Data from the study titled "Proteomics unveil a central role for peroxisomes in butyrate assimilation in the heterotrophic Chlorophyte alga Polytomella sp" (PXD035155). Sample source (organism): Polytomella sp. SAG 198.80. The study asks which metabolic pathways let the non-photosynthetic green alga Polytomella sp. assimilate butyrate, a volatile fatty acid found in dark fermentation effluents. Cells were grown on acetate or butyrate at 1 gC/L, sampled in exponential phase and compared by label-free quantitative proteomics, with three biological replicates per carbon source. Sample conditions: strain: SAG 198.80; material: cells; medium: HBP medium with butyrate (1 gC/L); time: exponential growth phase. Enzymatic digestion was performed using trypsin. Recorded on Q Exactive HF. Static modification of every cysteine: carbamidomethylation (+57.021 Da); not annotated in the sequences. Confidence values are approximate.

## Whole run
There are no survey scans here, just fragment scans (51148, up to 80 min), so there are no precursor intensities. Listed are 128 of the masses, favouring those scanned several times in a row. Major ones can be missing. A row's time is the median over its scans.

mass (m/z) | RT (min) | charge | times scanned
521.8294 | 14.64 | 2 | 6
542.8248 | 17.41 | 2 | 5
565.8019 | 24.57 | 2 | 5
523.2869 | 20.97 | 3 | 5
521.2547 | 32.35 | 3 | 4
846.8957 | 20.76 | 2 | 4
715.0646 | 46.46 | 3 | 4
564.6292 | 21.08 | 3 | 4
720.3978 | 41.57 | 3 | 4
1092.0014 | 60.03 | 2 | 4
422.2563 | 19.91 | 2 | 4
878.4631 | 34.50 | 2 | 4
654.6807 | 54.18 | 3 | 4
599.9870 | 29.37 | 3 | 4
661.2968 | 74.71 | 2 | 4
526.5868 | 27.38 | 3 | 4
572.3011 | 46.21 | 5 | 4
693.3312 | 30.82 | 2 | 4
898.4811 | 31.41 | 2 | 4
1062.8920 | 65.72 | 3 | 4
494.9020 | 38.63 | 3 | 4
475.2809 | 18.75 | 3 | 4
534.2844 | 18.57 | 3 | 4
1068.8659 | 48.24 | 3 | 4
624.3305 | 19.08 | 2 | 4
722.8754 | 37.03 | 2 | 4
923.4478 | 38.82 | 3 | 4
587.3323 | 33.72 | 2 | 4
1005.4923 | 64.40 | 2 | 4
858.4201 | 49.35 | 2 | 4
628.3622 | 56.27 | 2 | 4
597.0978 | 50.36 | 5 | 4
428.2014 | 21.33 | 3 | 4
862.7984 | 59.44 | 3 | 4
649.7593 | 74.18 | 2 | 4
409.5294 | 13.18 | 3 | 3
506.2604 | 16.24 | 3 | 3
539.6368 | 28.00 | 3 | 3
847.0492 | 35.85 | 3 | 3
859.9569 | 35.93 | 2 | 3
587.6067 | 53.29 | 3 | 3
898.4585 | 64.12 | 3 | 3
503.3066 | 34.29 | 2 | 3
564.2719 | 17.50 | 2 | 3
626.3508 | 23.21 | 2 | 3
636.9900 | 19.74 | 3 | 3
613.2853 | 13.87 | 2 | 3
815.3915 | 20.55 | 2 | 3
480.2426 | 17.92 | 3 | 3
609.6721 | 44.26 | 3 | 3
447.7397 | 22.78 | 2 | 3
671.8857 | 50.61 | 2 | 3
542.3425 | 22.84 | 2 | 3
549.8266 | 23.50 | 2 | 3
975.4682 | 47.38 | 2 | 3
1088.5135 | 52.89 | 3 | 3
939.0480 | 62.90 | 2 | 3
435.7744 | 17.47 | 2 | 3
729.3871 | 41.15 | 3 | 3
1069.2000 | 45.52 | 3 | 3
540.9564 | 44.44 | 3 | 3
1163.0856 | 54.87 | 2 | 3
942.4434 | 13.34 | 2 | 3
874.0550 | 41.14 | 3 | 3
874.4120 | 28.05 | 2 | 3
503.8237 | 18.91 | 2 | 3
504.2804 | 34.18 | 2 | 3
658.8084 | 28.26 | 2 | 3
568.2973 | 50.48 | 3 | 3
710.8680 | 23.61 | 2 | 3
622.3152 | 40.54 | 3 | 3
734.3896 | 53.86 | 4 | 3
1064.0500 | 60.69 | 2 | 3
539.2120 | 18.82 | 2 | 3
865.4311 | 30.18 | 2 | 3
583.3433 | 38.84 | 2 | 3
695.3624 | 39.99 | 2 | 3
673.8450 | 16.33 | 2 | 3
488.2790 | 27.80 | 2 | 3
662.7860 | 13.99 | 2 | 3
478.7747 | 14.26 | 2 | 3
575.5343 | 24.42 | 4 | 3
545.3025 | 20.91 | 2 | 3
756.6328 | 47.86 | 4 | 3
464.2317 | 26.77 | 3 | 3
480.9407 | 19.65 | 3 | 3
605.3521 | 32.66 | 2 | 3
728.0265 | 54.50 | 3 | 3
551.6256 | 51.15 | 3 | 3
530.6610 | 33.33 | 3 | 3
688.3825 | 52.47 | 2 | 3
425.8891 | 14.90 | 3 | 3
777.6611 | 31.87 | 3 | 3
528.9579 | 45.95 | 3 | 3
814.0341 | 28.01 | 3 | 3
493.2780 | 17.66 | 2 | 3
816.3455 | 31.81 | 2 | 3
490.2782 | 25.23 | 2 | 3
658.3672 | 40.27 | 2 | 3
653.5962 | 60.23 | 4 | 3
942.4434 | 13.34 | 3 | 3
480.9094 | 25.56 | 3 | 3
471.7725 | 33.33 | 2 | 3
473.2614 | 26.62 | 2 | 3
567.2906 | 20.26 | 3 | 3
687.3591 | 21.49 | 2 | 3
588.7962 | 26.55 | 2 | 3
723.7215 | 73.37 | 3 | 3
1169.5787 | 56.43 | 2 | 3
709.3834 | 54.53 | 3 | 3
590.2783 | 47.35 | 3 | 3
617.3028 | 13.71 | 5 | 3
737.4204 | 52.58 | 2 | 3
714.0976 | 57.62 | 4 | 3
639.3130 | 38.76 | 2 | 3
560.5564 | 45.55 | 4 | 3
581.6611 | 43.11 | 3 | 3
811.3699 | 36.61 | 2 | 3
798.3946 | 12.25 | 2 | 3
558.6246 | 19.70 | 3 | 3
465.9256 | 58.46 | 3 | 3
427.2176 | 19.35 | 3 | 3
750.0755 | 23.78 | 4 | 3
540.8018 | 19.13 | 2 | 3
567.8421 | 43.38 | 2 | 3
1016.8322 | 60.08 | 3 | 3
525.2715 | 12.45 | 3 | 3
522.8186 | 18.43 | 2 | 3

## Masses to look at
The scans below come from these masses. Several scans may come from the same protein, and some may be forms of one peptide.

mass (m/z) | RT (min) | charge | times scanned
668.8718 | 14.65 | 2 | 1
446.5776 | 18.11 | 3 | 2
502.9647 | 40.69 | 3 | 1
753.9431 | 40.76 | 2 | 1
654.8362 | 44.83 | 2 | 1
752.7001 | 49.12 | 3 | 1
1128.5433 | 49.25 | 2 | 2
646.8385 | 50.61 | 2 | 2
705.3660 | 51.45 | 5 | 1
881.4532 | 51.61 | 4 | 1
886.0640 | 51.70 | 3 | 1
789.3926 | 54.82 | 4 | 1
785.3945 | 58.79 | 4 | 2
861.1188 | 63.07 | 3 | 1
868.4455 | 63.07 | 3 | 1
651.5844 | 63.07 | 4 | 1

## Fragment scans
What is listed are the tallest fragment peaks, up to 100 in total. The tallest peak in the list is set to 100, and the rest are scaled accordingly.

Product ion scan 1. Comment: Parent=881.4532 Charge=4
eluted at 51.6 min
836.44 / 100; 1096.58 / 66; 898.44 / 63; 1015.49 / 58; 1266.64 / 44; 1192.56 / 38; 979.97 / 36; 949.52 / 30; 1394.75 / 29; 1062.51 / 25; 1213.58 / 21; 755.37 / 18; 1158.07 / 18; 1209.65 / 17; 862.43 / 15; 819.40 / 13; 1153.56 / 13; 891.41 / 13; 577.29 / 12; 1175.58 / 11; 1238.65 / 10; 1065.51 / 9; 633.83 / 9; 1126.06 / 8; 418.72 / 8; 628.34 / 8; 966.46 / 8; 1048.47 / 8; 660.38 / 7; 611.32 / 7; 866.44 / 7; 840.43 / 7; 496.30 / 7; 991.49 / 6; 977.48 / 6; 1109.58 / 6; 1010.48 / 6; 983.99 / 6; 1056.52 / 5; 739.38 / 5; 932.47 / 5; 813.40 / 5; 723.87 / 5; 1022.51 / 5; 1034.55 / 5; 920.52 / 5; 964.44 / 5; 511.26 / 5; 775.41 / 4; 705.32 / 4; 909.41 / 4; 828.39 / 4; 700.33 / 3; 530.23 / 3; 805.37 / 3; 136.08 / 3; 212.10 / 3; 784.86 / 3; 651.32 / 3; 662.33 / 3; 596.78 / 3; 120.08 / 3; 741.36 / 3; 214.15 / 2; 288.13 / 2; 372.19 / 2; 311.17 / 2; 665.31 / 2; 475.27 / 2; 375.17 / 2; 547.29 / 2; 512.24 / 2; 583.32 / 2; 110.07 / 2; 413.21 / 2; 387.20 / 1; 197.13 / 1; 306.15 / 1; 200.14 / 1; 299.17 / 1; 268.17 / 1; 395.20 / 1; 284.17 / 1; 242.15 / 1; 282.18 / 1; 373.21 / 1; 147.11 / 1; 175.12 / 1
Top hit: VLREEQHFNLPM(ox)LGDYAVGQLFLPQDAHLR
Confidence: good
Source protein: Glutamine amidotransferase type-2 domain-containing protein (PPAR00522_LOCUS19650, A0A7S0VRE8, Polytomella parva)
Fragment annotation: y1 at 175.12 | y4 at 496.30 | y5 at 611.32 | y6 at 739.38 | y7 at 836.44 | y7++ at 418.72 | y8 at 949.52 | y8++ at 475.27 | y9 at 1096.58 | y10 at 1209.65 | y12 at 1394.75 | b9 at 1153.56 | b9++ at 577.29 | b10 at 1266.64 | b10++ at 633.83 | b15++ at 898.44 | b16++ at 979.97 | b17++ at 1015.49 | y7-NH3 at 819.40 | b8-NH3 at 1022.51 | b8-H2O++ at 511.26 | b18-NH3++ at 1056.52 | int. QL-CO at 214.15 | int. QL at 242.15 | int. GQL at 299.17 | int. PM(ox)LGD at 530.23 | int. PQDAHL at 662.33 | imm(H) at 110.07 | imm(F) at 120.08 | imm(Y) at 136.08

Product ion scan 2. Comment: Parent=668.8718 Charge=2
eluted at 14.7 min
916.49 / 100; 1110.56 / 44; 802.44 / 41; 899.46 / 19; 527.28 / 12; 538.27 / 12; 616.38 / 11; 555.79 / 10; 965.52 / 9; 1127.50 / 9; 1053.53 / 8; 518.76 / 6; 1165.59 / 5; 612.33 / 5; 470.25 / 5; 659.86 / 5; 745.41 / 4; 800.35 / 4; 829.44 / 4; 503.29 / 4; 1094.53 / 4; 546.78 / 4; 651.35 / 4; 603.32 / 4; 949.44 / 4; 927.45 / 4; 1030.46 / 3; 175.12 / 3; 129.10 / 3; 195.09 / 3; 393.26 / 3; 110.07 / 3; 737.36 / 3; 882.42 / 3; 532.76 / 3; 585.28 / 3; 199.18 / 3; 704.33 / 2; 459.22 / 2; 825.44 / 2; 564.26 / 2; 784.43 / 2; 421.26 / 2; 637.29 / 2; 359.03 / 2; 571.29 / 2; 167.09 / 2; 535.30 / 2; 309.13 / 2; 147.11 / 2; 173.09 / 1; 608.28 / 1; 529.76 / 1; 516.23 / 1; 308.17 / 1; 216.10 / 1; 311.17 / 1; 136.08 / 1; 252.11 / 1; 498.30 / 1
Top hit: LLGHNGEINTLR
Confidence: firm
Source protein: Glutamine amidotransferase type-2 domain-containing protein (PPAR00522_LOCUS19650, A0A7S0VRE8, Polytomella parva)
Fragment annotation: y1 at 175.12 | y4 at 503.29 | y5 at 616.38 | y6 at 745.41 | y7 at 802.44 | y8 at 916.49 | y9++ at 527.28 | y10 at 1110.56 | y10++ at 555.79 | y11++ at 612.33 | b4 at 421.26 | b5 at 535.30 | y7-H2O at 784.43 | y8-NH3 at 899.46 | y9-NH3++ at 518.76 | y10-H2O++ at 546.78 | y11-H2O++ at 603.32 | a2 at 199.18 | a4 at 393.26 | int. GH-CO at 167.09 | int. GH at 195.09 | int. NT at 216.10 | int. HN at 252.11 | int. LGH at 308.17 | int. GHN at 309.13 | imm(H) at 110.07

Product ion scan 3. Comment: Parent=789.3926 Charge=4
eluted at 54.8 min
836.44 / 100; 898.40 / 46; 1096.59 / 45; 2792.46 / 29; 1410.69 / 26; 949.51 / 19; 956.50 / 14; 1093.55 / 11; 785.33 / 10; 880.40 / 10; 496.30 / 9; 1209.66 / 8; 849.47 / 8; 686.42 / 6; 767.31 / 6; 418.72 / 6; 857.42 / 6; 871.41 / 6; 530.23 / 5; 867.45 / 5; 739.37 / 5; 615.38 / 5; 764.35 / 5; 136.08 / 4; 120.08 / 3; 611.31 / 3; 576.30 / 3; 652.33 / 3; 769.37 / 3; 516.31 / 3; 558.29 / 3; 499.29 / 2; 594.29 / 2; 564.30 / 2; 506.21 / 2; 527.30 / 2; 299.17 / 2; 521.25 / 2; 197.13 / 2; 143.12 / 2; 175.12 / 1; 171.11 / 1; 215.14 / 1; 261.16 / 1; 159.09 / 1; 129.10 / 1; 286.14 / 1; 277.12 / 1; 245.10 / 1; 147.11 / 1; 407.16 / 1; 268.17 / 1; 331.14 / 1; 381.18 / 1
Compared with scan 1, the neutral mass is about 368.24 Da lighter. Recurring here: scan 1's y4, y5, y6, y7, y7++, y8, y9 and y10. Moved by the same mass: that scan's b9 to 785.33 (b6 here), b10 to 898.40 (b7 here).
Top hit: EEQHFNLPM(ox)LGDYAVGQLFLPQDAHLR
Confidence: good
Source protein: Glutamine amidotransferase type-2 domain-containing protein (PPAR00522_LOCUS19650, A0A7S0VRE8, Polytomella parva)
Fragment annotation: y1 at 175.12 | y4 at 496.30 | y5 at 611.31 | y6 at 739.37 | y7 at 836.44 | y7++ at 418.72 | y8 at 949.51 | y9 at 1096.59 | y10 at 1209.66 | b6 at 785.33 | b7 at 898.40 | y5-NH3 at 594.29 | b6-H2O at 767.31 | b7-H2O at 880.40 | int. LG-CO at 143.12 | int. LG at 171.11 | int. LF at 261.16 | int. LGD at 286.14 | int. GQL at 299.17 | int. GDYA at 407.16 | int. PM(ox)LGD at 530.23 | imm(F) at 120.08 | imm(Y) at 136.08

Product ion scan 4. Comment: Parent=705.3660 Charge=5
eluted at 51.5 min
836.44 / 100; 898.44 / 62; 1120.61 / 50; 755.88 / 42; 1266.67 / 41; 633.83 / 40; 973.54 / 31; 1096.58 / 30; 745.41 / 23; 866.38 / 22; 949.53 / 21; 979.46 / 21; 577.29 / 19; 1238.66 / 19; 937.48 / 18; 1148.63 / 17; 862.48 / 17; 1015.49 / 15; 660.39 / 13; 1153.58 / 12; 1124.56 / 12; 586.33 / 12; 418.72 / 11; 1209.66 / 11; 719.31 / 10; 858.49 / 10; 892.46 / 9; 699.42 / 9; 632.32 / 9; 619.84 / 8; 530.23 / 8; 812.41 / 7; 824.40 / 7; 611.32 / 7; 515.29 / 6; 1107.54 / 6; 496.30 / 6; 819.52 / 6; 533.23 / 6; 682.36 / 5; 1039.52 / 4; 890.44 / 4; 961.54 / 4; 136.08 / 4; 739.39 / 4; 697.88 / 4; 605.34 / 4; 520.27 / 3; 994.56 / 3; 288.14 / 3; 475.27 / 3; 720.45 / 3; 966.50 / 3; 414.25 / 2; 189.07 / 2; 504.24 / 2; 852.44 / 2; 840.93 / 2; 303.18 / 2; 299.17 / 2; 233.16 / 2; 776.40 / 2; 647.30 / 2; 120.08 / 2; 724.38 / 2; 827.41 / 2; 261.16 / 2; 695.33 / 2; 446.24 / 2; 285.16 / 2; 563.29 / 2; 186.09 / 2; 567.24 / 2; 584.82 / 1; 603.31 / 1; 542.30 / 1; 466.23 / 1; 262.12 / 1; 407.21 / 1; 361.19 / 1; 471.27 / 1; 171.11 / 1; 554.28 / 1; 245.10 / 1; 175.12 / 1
The same neutral mass as scan 1, at another charge and at about the same time. Recurring here: scan 1's y5, y6, y7, y7++, y8, y8++, y9 and y10.
Top hit: VLREEQHFNLPM(ox)LGDYAVGQLFLPQDAHLR
Confidence: firm
Source protein: Glutamine amidotransferase type-2 domain-containing protein (PPAR00522_LOCUS19650, A0A7S0VRE8, Polytomella parva)
Fragment annotation: y1 at 175.12 | y4 at 496.30 | y5 at 611.32 | y6 at 739.39 | y7 at 836.44 | y7++ at 418.72 | y8 at 949.53 | y8++ at 475.27 | y9 at 1096.58 | y10 at 1209.66 | y10++ at 605.34 | y12++ at 697.88 | b7 at 892.46 | b8 at 1039.52 | b8++ at 520.27 | b9 at 1153.58 | b9++ at 577.29 | b10 at 1266.67 | b10++ at 633.83 | b11++ at 682.36 | b12++ at 755.88 | b12+++ at 504.24 | b13++ at 812.41 | b14++ at 840.93 | b15++ at 898.44 | b17++ at 1015.49 | y6-H2O++ at 361.19 | a10 at 1238.66 | int. LG at 171.11 | int. GQ at 186.09 | int. LF-CO at 233.16 | int. PM(ox) at 245.10 | int. LF at 261.16 | int. FN at 262.12 | int. VGQ at 285.16 | int. GQL at 299.17 | int. GQLF at 446.24 | int. LPM(ox)L at 471.27 | int. PM(ox)LGD at 530.23 | imm(F) at 120.08 | imm(Y) at 136.08

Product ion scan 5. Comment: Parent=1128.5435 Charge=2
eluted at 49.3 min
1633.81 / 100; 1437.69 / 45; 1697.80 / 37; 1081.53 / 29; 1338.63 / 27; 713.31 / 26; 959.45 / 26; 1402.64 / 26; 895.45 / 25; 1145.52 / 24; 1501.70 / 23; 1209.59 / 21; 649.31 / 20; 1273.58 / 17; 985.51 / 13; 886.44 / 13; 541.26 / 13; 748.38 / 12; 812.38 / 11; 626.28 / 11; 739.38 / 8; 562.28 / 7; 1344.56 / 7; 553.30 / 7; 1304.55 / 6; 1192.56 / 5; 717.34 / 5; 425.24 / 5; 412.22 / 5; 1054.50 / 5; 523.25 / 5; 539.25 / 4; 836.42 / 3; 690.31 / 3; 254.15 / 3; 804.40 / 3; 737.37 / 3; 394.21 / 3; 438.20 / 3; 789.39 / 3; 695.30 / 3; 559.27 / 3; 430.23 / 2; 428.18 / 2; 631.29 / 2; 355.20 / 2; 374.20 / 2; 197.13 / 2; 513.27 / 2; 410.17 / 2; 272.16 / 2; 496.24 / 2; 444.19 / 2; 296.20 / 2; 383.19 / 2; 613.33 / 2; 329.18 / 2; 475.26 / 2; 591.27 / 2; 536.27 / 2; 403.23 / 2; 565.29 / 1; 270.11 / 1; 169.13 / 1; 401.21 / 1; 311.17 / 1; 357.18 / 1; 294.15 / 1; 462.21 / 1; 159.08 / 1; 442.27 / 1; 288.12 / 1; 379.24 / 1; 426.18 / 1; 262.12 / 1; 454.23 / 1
Top hit: SALGTEPVVEQWFVSSTGSM(ox)K
Confidence: firm
Source protein: Glutamine amidotransferase type-2 domain-containing protein (PPAR00522_LOCUS19650, A0A7S0VRE8, Polytomella parva)
Fragment annotation: y2 at 294.15 | y4 at 438.20 | y5 at 539.25 | y6 at 626.28 | y7 at 713.31 | y8 at 812.38 | y9 at 959.45 | y10 at 1145.52 | y11 at 1273.58 | y12 at 1402.64 | y13 at 1501.70 | y15 at 1697.80 | b2 at 159.08 | b3 at 272.16 | b4 at 329.18 | b5 at 430.23 | b6 at 559.27 | y4-CH4SO at 374.20 | y6-CH4SO at 562.28 | y7-CH4SO at 649.31 | y7-H2O at 695.30 | y8-CH4SO at 748.38 | y9-CH4SO at 895.45 | y10-CH4SO at 1081.53 | y11-CH4SO at 1209.59 | y12-CH4SO at 1338.63 | y13-CH4SO at 1437.69 | y15-CH4SO at 1633.81 | b3-H2O at 254.15 | b4-H2O at 311.17 | b5-H2O at 412.22 | b6-H2O at 541.26 | b8-H2O at 737.37 | int. GTE-H2O at 270.11 | int. GTE at 288.12 | int. PVV at 296.20 | int. VEQ at 357.18 | int. LGTE at 401.21 | int. EPVV at 425.24 | int. EQW-H2O at 426.18 | int. EQW at 444.19 | int. QWF at 462.21 | int. PVVEQ at 553.30 | int. PVVEQW at 739.38

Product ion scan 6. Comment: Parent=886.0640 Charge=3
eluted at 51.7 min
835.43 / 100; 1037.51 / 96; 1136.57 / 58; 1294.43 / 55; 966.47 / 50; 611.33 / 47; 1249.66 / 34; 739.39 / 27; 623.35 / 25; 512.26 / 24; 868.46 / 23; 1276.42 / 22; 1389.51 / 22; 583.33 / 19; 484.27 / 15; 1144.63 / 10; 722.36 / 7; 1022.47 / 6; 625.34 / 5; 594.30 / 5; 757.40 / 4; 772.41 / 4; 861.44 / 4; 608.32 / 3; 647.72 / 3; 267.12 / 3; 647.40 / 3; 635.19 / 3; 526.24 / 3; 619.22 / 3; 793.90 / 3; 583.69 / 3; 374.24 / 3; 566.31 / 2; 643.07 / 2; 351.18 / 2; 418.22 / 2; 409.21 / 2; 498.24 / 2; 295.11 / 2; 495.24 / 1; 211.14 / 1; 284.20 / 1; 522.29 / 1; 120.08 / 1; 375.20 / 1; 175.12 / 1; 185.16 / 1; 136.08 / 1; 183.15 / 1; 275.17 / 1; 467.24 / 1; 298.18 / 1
Top hit: GACGCESNTGDGAGILVAMPDTFLSR
Confidence: good
Source protein: Glutamine amidotransferase type-2 domain-containing protein (PPAR00522_LOCUS19650, A0A7S0VRE8, Polytomella parva)
Fragment annotation: y1 at 175.12 | y5 at 623.35 | y7 at 835.43 | y7++ at 418.22 | y8 at 966.47 | y9 at 1037.51 | y10 at 1136.57 | y11 at 1249.66 | y11++ at 625.34 | b6 at 635.19 | b14 at 1294.43 | y7-H2O++ at 409.21 | b14-H2O at 1276.42 | b15-H2O at 1389.51 | int. GIL at 284.20 | imm(F) at 120.08

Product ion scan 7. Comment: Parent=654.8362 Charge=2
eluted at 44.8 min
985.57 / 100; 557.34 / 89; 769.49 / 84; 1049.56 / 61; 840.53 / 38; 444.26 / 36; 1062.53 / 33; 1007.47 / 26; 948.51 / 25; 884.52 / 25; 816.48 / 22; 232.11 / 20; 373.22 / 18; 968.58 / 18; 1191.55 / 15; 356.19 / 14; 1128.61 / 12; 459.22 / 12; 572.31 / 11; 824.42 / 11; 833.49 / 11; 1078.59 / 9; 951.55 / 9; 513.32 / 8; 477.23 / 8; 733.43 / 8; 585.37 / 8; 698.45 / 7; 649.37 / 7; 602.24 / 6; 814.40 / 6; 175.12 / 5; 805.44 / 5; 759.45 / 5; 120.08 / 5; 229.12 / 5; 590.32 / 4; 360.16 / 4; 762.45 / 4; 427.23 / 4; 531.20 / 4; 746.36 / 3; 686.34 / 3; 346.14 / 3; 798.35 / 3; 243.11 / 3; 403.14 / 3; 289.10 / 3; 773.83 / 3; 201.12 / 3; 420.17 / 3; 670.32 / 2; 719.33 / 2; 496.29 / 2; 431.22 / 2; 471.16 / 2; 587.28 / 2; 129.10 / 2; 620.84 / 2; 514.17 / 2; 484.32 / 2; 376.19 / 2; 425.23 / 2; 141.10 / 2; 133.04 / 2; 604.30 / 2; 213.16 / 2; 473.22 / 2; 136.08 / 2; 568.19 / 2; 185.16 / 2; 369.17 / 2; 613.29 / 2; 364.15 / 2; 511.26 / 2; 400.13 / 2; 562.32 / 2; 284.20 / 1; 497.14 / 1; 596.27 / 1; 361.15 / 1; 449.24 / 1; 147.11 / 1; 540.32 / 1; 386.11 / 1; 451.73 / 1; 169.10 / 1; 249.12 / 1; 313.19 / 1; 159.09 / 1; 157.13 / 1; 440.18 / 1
Top hit: CVTDALTM(ox)LIR
Confidence: firm
Source protein: Glutamine amidotransferase type-2 domain-containing protein (PPAR00522_LOCUS19650, A0A7S0VRE8, Polytomella parva)
Fragment annotation: y1 at 175.12 | y5 at 649.37 | y6 at 762.45 | y7 at 833.49 | y8 at 948.51 | y9 at 1049.56 | b3 at 361.15 | y4-CH4SO at 484.32 | y5-CH4SO at 585.37 | y6-NH3++ at 373.22 | y7-CH4SO at 769.49 | y8-CH4SO at 884.52 | y9-CH4SO at 985.57 | a1 at 133.04 | a2 at 232.11

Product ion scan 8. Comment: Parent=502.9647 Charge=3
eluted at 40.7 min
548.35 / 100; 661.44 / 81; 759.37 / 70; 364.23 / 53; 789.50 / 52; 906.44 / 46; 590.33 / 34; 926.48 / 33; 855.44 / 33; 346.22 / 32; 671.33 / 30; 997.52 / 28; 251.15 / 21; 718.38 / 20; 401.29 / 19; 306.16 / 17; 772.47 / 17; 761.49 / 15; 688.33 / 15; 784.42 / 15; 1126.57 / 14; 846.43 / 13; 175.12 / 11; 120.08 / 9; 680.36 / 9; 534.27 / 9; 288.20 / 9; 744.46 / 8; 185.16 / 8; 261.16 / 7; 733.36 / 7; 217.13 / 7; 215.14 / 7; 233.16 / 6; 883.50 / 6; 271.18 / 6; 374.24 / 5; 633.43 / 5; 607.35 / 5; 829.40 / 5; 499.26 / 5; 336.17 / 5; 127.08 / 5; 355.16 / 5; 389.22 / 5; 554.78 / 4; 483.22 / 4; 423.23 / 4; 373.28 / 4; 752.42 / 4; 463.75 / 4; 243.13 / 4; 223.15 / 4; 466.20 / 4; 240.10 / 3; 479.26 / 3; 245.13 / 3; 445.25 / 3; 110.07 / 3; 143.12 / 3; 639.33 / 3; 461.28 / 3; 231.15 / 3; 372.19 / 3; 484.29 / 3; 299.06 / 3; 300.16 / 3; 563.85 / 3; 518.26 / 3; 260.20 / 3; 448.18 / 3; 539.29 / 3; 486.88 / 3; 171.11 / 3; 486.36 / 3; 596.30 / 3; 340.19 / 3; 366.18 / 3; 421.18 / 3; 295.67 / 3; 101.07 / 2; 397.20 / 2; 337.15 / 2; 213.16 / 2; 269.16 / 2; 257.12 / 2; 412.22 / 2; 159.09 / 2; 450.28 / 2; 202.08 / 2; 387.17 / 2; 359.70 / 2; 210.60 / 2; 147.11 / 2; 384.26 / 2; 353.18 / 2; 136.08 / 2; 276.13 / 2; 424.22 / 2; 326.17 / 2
Top hit: HLLPEQQLFILR
Confidence: firm
Source protein: Glutamine amidotransferase type-2 domain-containing protein (PPAR00522_LOCUS19650, A0A7S0VRE8, Polytomella parva)
Fragment annotation: y1 at 175.12 | y2 at 288.20 | y3 at 401.29 | y4 at 548.35 | y5 at 661.44 | y6 at 789.50 | b2 at 251.15 | b3 at 364.23 | b4 at 461.28 | b4++ at 231.15 | b5 at 590.33 | b5++ at 295.67 | b6 at 718.38 | b6++ at 359.70 | y2-NH3 at 271.18 | y3-NH3 at 384.26 | y6-NH3 at 772.47 | b3-H2O at 346.22 | a2 at 223.15 | int. LF-CO at 233.16 | int. QQ at 257.12 | int. LF at 261.16 | int. PEQ-H2O at 337.15 | int. LPE at 340.19 | int. PEQ at 355.16 | int. LFI at 374.24 | int. QLF at 389.22 | int. PEQQ at 483.22 | int. PEQQL at 596.30 | imm(Q) at 101.07 | imm(H) at 110.07 | imm(F) at 120.08
Further peaks fit a co-eluting peptide: VLGLEAAALHIDMR, charge 3, m/z 503.61; its peaks: b2 at 213.16 | y2 at 306.16 | y3 at 421.18 | y4 at 534.27 | y5 at 671.33 | y7 at 855.44 | y8 at 926.48 | y9 at 997.52 | y10 at 1126.57

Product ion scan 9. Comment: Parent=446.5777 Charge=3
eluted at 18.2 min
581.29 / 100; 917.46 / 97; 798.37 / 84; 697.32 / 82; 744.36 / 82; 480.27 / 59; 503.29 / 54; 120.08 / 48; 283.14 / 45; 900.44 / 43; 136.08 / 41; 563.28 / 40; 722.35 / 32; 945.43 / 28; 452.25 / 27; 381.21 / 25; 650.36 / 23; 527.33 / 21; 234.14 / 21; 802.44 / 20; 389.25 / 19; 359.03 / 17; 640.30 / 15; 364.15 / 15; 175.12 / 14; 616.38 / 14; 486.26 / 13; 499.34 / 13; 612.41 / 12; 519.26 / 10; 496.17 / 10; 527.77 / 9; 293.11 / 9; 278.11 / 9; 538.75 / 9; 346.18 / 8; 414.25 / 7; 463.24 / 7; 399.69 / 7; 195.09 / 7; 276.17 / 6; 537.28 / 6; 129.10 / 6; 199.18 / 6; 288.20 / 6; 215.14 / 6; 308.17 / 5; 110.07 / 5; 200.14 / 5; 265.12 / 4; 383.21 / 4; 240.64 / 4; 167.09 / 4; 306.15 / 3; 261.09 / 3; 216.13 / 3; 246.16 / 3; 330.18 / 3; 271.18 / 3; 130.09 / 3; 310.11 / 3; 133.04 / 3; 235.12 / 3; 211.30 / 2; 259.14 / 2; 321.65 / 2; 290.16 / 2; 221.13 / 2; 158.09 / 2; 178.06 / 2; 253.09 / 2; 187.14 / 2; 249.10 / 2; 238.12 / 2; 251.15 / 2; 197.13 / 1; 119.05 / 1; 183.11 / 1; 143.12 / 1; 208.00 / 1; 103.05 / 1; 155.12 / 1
Against scan 2, this peptide measures about 0.98 Da heavier. The peaks in common include that scan's y1, y4, y5 and y7. Shifted by that mass, divided by the ion's charge: that scan's y8 to 917.46, y9++ to 527.77.
Top hit: LLGHN(deam)GEINTLR
Confidence: firm
Source protein: Glutamine amidotransferase type-2 domain-containing protein (PPAR00522_LOCUS19650, A0A7S0VRE8, Polytomella parva)
Fragment annotation: y1 at 175.12 | y2 at 288.20 | y3 at 389.25 | y4 at 503.29 | y5 at 616.38 | y7 at 802.44 | y8 at 917.46 | y9++ at 527.77 | b7 at 722.35 | y1-NH3 at 158.09 | y2-NH3 at 271.18 | y4-NH3 at 486.26 | y8-NH3 at 900.44 | b5-NH3 at 519.26 | a2 at 199.18 | int. LGH at 308.17 | int. GHN(deam) at 310.11 | imm(H) at 110.07

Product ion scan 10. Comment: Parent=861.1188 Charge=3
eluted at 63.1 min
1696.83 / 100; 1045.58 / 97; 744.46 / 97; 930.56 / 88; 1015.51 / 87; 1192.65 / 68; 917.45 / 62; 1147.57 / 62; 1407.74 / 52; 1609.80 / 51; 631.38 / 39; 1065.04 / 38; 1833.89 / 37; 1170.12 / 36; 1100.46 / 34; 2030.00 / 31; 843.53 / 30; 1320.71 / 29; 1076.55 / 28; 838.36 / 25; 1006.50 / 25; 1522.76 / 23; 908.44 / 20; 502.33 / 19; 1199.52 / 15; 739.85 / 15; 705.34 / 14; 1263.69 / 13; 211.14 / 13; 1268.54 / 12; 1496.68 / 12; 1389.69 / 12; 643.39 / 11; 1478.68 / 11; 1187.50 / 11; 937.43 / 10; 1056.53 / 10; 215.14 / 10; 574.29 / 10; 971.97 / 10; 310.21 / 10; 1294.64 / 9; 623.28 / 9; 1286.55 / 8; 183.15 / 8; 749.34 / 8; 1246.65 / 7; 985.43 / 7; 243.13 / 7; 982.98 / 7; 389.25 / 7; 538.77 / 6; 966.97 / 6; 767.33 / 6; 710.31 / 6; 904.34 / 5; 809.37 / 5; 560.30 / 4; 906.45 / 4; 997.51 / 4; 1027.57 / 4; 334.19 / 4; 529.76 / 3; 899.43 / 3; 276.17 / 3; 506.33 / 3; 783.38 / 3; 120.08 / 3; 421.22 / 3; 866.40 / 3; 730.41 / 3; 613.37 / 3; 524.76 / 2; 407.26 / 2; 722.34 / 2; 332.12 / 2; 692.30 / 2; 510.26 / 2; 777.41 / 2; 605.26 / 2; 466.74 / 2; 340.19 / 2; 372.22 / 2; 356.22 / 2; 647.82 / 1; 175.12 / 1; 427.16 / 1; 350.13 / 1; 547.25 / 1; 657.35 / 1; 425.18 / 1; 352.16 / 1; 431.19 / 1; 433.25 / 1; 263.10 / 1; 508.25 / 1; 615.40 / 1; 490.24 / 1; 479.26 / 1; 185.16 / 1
Top hit: LEPIVPVHSSDSGAFDSVLELLTR
Confidence: firm
Source protein: Glutamine amidotransferase type-2 domain-containing protein (PPAR00522_LOCUS19650, A0A7S0VRE8, Polytomella parva)
Fragment annotation: y1 at 175.12 | y2 at 276.17 | y3 at 389.25 | y4 at 502.33 | y5 at 631.38 | y6 at 744.46 | y7 at 843.53 | y8 at 930.56 | y9 at 1045.58 | y10 at 1192.65 | y11 at 1263.69 | y12 at 1320.71 | y13 at 1407.74 | y14 at 1522.76 | y15 at 1609.80 | y16 at 1696.83 | y17 at 1833.89 | y17++ at 917.45 | y19 at 2030.00 | y19++ at 1015.51 | y20++ at 1065.04 | y22++ at 1170.12 | b2 at 243.13 | b3 at 340.19 | b14 at 1389.69 | y3-NH3 at 372.22 | y5-H2O at 613.37 | y9-H2O at 1027.57 | y17-H2O++ at 908.44 | y19-H2O++ at 1006.50 | y20-NH3++ at 1056.53 | a2 at 215.14 | int. PI-CO at 183.15 | int. PI at 211.14 | int. FD at 263.10 | int. PIV at 310.21 | int. FDS-H2O at 332.12 | int. PVH at 334.19 | int. FDS at 350.13 | int. LEL at 356.22 | int. PIVP at 407.26 | int. PVHS at 421.22 | int. HSSD at 427.16 | int. VPVH at 433.25 | int. PIVPV at 506.33 | int. PVHSS at 508.25 | int. PVHSSD at 623.28 | int. PIVPVH at 643.39 | imm(F) at 120.08

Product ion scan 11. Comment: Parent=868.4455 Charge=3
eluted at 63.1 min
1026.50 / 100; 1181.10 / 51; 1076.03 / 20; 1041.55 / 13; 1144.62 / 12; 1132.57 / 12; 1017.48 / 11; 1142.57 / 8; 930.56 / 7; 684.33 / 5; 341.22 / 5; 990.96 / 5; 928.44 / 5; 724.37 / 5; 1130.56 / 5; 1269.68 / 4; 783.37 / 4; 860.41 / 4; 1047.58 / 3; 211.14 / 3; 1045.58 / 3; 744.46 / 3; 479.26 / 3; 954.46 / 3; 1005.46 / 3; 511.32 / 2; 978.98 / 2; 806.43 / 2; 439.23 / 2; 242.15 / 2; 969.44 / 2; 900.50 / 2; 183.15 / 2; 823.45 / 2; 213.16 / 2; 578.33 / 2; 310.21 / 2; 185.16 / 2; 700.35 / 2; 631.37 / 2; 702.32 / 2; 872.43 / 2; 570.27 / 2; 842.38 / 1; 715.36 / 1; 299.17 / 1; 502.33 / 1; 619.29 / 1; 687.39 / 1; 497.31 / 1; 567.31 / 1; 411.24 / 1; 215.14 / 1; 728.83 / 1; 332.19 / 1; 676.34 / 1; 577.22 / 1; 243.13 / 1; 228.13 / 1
Top hit: LEPIVPVHSSDSGAFDSVLELLTR with a sodium ion in place of a proton (+21.982 Da); the site is not settled
Confidence: tentative
Source protein: Glutamine amidotransferase type-2 domain-containing protein (PPAR00522_LOCUS19650, A0A7S0VRE8, Polytomella parva), if the peptide is right
Fragment annotation: y4 at 502.33 | y5 at 631.37 | y6 at 744.46 | y8 at 930.56 | y9 at 1045.58 | y17++ at 928.44 | y19++ at 1026.50 | y20++ at 1076.03 | y21++ at 1132.57 | y22++ at 1181.10 | b2 at 243.13 | y19-H2O++ at 1017.48 | a2 at 215.14 | int. PI-CO at 183.15 | int. IV-CO at 185.16 | int. PI at 211.14 | int. IV at 213.16 | int. PIV at 310.21

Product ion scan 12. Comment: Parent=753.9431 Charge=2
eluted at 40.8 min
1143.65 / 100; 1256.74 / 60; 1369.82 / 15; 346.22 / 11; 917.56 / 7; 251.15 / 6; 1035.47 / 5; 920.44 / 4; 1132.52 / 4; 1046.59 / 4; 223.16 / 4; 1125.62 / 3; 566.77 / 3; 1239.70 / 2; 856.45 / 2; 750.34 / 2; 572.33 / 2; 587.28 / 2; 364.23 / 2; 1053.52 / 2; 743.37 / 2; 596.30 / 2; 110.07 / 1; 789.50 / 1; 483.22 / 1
Same neutral mass as scan 8, at another charge and at about the same time. Shared peaks include that scan's b2, b3 and y6.
Top hit: HLLPEQQLFILR
Confidence: firm
Source protein: Glutamine amidotransferase type-2 domain-containing protein (PPAR00522_LOCUS19650, A0A7S0VRE8, Polytomella parva)
Fragment annotation: y6 at 789.50 | y7 at 917.56 | y8 at 1046.59 | y9 at 1143.65 | y9++ at 572.33 | y10 at 1256.74 | y11 at 1369.82 | b2 at 251.15 | b3 at 364.23 | y10-NH3 at 1239.70 | b3-H2O at 346.22 | a2 at 223.16 | int. PEQQ at 483.22 | int. PEQQL at 596.30 | int. PEQQLF at 743.37 | imm(H) at 110.07

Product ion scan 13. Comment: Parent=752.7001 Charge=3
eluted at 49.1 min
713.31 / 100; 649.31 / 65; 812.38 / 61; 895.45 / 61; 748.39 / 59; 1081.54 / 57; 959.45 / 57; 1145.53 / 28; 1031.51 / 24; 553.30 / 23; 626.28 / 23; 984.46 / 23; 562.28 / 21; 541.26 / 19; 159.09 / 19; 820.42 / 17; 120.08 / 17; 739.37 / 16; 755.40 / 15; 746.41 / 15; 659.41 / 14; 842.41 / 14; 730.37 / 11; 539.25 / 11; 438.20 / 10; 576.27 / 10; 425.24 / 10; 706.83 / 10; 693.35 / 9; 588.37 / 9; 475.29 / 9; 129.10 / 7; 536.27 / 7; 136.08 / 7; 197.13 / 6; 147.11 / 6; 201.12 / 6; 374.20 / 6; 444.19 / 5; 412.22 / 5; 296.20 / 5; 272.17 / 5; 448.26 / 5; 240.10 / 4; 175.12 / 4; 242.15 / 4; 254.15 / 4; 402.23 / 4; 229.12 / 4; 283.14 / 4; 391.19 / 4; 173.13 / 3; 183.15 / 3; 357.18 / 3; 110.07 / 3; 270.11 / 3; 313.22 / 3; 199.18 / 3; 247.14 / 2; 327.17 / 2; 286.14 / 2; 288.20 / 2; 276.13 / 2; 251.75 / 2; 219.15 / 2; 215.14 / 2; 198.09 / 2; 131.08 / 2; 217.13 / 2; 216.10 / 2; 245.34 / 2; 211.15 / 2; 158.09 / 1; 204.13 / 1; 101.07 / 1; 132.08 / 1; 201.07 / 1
Same neutral mass as scan 5, in a different charge state and at about the same time. Recurring here: scan 5's b3, y4, y5, y6, y7, y8, y9 and y10.
Top hit: SALGTEPVVEQWFVSSTGSM(ox)K
Confidence: firm
Source protein: Glutamine amidotransferase type-2 domain-containing protein (PPAR00522_LOCUS19650, A0A7S0VRE8, Polytomella parva)
Fragment annotation: y1 at 147.11 | y4 at 438.20 | y5 at 539.25 | y6 at 626.28 | y7 at 713.31 | y8 at 812.38 | y9 at 959.45 | y10 at 1145.53 | b3 at 272.17 | b8 at 755.40 | y1-H2O at 129.10 | y4-CH4SO at 374.20 | y6-CH4SO at 562.28 | y7-CH4SO at 649.31 | y8-CH4SO at 748.39 | y9-CH4SO at 895.45 | y18-NH3++ at 984.46 | b3-H2O at 254.15 | b5-H2O at 412.22 | b6-H2O at 541.26 | a2 at 131.08 | int. PV at 197.13 | int. VE-CO at 201.12 | int. FV-CO at 219.15 | int. VE at 229.12 | int. ALG at 242.15 | int. FV at 247.14 | int. PVV at 296.20 | int. VEQ at 357.18 | int. EPVV at 425.24 | int. EQW at 444.19 | int. PVVEQ at 553.30 | imm(Q) at 101.07 | imm(F) at 120.08 | imm(W) at 159.09

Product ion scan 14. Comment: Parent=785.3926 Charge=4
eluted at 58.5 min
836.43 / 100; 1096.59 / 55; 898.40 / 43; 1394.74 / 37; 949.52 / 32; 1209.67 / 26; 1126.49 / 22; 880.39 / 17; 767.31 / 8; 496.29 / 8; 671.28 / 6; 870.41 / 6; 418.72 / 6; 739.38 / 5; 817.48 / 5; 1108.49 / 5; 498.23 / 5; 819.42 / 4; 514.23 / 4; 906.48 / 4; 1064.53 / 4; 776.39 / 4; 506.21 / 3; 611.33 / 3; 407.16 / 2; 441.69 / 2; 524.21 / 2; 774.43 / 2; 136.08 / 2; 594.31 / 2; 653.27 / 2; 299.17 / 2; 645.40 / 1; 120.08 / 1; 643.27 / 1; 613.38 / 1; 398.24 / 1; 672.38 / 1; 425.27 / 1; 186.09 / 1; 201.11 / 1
Compared with scan 3, the neutral mass is about 16.00 Da lighter. Recurring here: scan 3's y4, y5, y6, y7, y7++, y8, y9 and y10.
Top hit: EEQHFNLPMLGDYAVGQLFLPQDAHLR
Confidence: firm
Source protein: Glutamine amidotransferase type-2 domain-containing protein (PPAR00522_LOCUS19650, A0A7S0VRE8, Polytomella parva)
Fragment annotation: y3 at 425.27 | y4 at 496.29 | y5 at 611.33 | y6 at 739.38 | y7 at 836.43 | y7++ at 418.72 | y8 at 949.52 | y9 at 1096.59 | y10 at 1209.67 | y12 at 1394.74 | b4 at 524.21 | b5 at 671.28 | b7 at 898.40 | b8++ at 498.23 | b9 at 1126.49 | y7-NH3 at 819.42 | y14-NH3++ at 774.43 | b4-H2O at 506.21 | b5-H2O at 653.27 | b6-H2O at 767.31 | b7-H2O at 880.39 | b9-H2O at 1108.49 | a7 at 870.41 | int. GQ at 186.09 | int. GQL at 299.17 | int. VGQL at 398.24 | int. GDYA at 407.16 | int. PMLGD at 514.23 | imm(F) at 120.08 | imm(Y) at 136.08

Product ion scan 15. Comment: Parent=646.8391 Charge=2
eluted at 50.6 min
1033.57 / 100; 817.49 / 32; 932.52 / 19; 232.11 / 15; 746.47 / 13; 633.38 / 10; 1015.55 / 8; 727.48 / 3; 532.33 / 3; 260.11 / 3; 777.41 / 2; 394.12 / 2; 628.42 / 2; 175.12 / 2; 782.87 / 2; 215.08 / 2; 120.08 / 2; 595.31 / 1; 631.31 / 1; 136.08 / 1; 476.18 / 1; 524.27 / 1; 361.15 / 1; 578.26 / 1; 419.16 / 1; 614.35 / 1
Relative to scan 7, this peptide measures about 15.99 Da lighter. Recurring here: scan 7's b3 and y1. Moved by the same mass: scan 7's y5 to 633.38, y7 to 817.49, y8 to 932.52, y9 to 1033.57.
Top hit: CVTDALTMLIR
Confidence: firm
Source protein: Glutamine amidotransferase type-2 domain-containing protein (PPAR00522_LOCUS19650, A0A7S0VRE8, Polytomella parva)
Fragment annotation: y1 at 175.12 | y4 at 532.33 | y5 at 633.38 | y7 at 817.49 | y8 at 932.52 | y9 at 1033.57 | b2 at 260.11 | b3 at 361.15 | b4 at 476.18 | y9-H2O at 1015.55 | a2 at 232.11

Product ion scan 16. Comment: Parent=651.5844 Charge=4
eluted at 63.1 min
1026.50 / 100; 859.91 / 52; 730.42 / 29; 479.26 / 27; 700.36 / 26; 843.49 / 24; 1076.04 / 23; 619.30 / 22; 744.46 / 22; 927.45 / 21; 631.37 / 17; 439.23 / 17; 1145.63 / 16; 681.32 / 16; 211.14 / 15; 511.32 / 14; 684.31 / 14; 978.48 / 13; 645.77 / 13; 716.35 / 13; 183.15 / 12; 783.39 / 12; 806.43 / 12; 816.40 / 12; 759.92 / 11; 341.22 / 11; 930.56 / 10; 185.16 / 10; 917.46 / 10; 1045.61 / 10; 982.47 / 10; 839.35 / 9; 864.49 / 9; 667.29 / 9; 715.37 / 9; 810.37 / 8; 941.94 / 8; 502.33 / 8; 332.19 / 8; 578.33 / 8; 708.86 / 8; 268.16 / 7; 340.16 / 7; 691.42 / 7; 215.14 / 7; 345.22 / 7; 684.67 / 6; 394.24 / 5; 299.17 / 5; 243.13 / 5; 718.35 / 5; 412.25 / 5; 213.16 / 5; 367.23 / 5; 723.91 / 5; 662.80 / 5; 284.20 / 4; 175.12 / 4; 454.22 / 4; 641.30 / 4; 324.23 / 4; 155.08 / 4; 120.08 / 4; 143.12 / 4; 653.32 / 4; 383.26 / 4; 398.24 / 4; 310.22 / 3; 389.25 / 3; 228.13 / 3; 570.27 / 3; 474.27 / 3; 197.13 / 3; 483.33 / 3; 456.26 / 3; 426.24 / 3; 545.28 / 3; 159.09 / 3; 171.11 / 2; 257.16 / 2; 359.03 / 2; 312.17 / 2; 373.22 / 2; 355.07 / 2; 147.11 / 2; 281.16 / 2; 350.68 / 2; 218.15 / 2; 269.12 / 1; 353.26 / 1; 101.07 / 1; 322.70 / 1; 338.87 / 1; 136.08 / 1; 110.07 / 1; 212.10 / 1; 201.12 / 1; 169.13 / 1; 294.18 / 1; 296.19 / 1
Relative to scan 10, this peptide measures about 21.97 Da heavier. Recurring here: that scan's b2, y1, y3, y4, y5, y6 and y8. Moved by the same mass, divided by the ion's charge: scan 10's y19++ to 1026.50, y20++ to 1076.04.
Top hit: LEPIVPVHSSDSGAFDSVLELLTR plus a sodium ion in place of a proton (+21.982 Da), site not determined
Confidence: good
Source protein: Glutamine amidotransferase type-2 domain-containing protein (PPAR00522_LOCUS19650, A0A7S0VRE8, Polytomella parva)
Fragment annotation: y1 at 175.12 | y3 at 389.25 | y4 at 502.33 | y5 at 631.37 | y6 at 744.46 | y8 at 930.56 | y15++ at 816.40 | y16++ at 859.91 | y17+++ at 619.30 | y19++ at 1026.50 | y19+++ at 684.67 | y20++ at 1076.04 | b2 at 243.13 | a2 at 215.14 | int. VPV at 296.19 | imm(H) at 110.07 | imm(F) at 120.08

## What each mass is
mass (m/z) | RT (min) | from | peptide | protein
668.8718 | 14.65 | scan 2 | LLGHNGEINTLR | Glutamine amidotransferase type-2 domain-containing protein (A0A7S0VRE8)
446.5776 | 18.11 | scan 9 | LLGHN(deam)GEINTLR | Glutamine amidotransferase type-2 domain-containing protein (A0A7S0VRE8)
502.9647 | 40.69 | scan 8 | HLLPEQQLFILR | Glutamine amidotransferase type-2 domain-containing protein (A0A7S0VRE8)
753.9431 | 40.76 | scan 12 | HLLPEQQLFILR | Glutamine amidotransferase type-2 domain-containing protein (A0A7S0VRE8)
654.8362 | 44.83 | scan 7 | CVTDALTM(ox)LIR | Glutamine amidotransferase type-2 domain-containing protein (A0A7S0VRE8)
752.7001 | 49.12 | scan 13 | SALGTEPVVEQWFVSSTGSM(ox)K | Glutamine amidotransferase type-2 domain-containing protein (A0A7S0VRE8)
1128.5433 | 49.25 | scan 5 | SALGTEPVVEQWFVSSTGSM(ox)K | Glutamine amidotransferase type-2 domain-containing protein (A0A7S0VRE8)
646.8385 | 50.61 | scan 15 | CVTDALTMLIR | Glutamine amidotransferase type-2 domain-containing protein (A0A7S0VRE8)
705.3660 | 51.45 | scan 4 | VLREEQHFNLPM(ox)LGDYAVGQLFLPQDAHLR | Glutamine amidotransferase type-2 domain-containing protein (A0A7S0VRE8)
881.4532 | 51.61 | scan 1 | VLREEQHFNLPM(ox)LGDYAVGQLFLPQDAHLR | Glutamine amidotransferase type-2 domain-containing protein (A0A7S0VRE8)
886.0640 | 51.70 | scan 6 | GACGCESNTGDGAGILVAMPDTFLSR | Glutamine amidotransferase type-2 domain-containing protein (A0A7S0VRE8)
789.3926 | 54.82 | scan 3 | EEQHFNLPM(ox)LGDYAVGQLFLPQDAHLR | Glutamine amidotransferase type-2 domain-containing protein (A0A7S0VRE8)
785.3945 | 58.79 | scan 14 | EEQHFNLPMLGDYAVGQLFLPQDAHLR | Glutamine amidotransferase type-2 domain-containing protein (A0A7S0VRE8)
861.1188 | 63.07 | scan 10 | LEPIVPVHSSDSGAFDSVLELLTR | Glutamine amidotransferase type-2 domain-containing protein (A0A7S0VRE8)
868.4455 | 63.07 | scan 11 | LEPIVPVHSSDSGAFDSVLELLTR plus a sodium ion in place of a proton (+21.982 Da), site not determined (only a guess) | Glutamine amidotransferase type-2 domain-containing protein (A0A7S0VRE8), if the peptide is right
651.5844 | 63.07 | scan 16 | LEPIVPVHSSDSGAFDSVLELLTR with a sodium ion in place of a proton (+21.982 Da); the site is not settled | Glutamine amidotransferase type-2 domain-containing protein (A0A7S0VRE8)

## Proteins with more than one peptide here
- Scans 1, 2, 3, 4, 5, 6, 7, 8, 9, 10, 12, 13, 14, 15 and 16: 8 peptides of Glutamine amidotransferase type-2 domain-containing protein (PPAR00522_LOCUS19650, A0A7S0VRE8, Polytomella parva). These scans cover residues 107-117, 122-177, 211-243, 320-331 and 359-382 of its 1701 residues. Scan 11 may belong here too.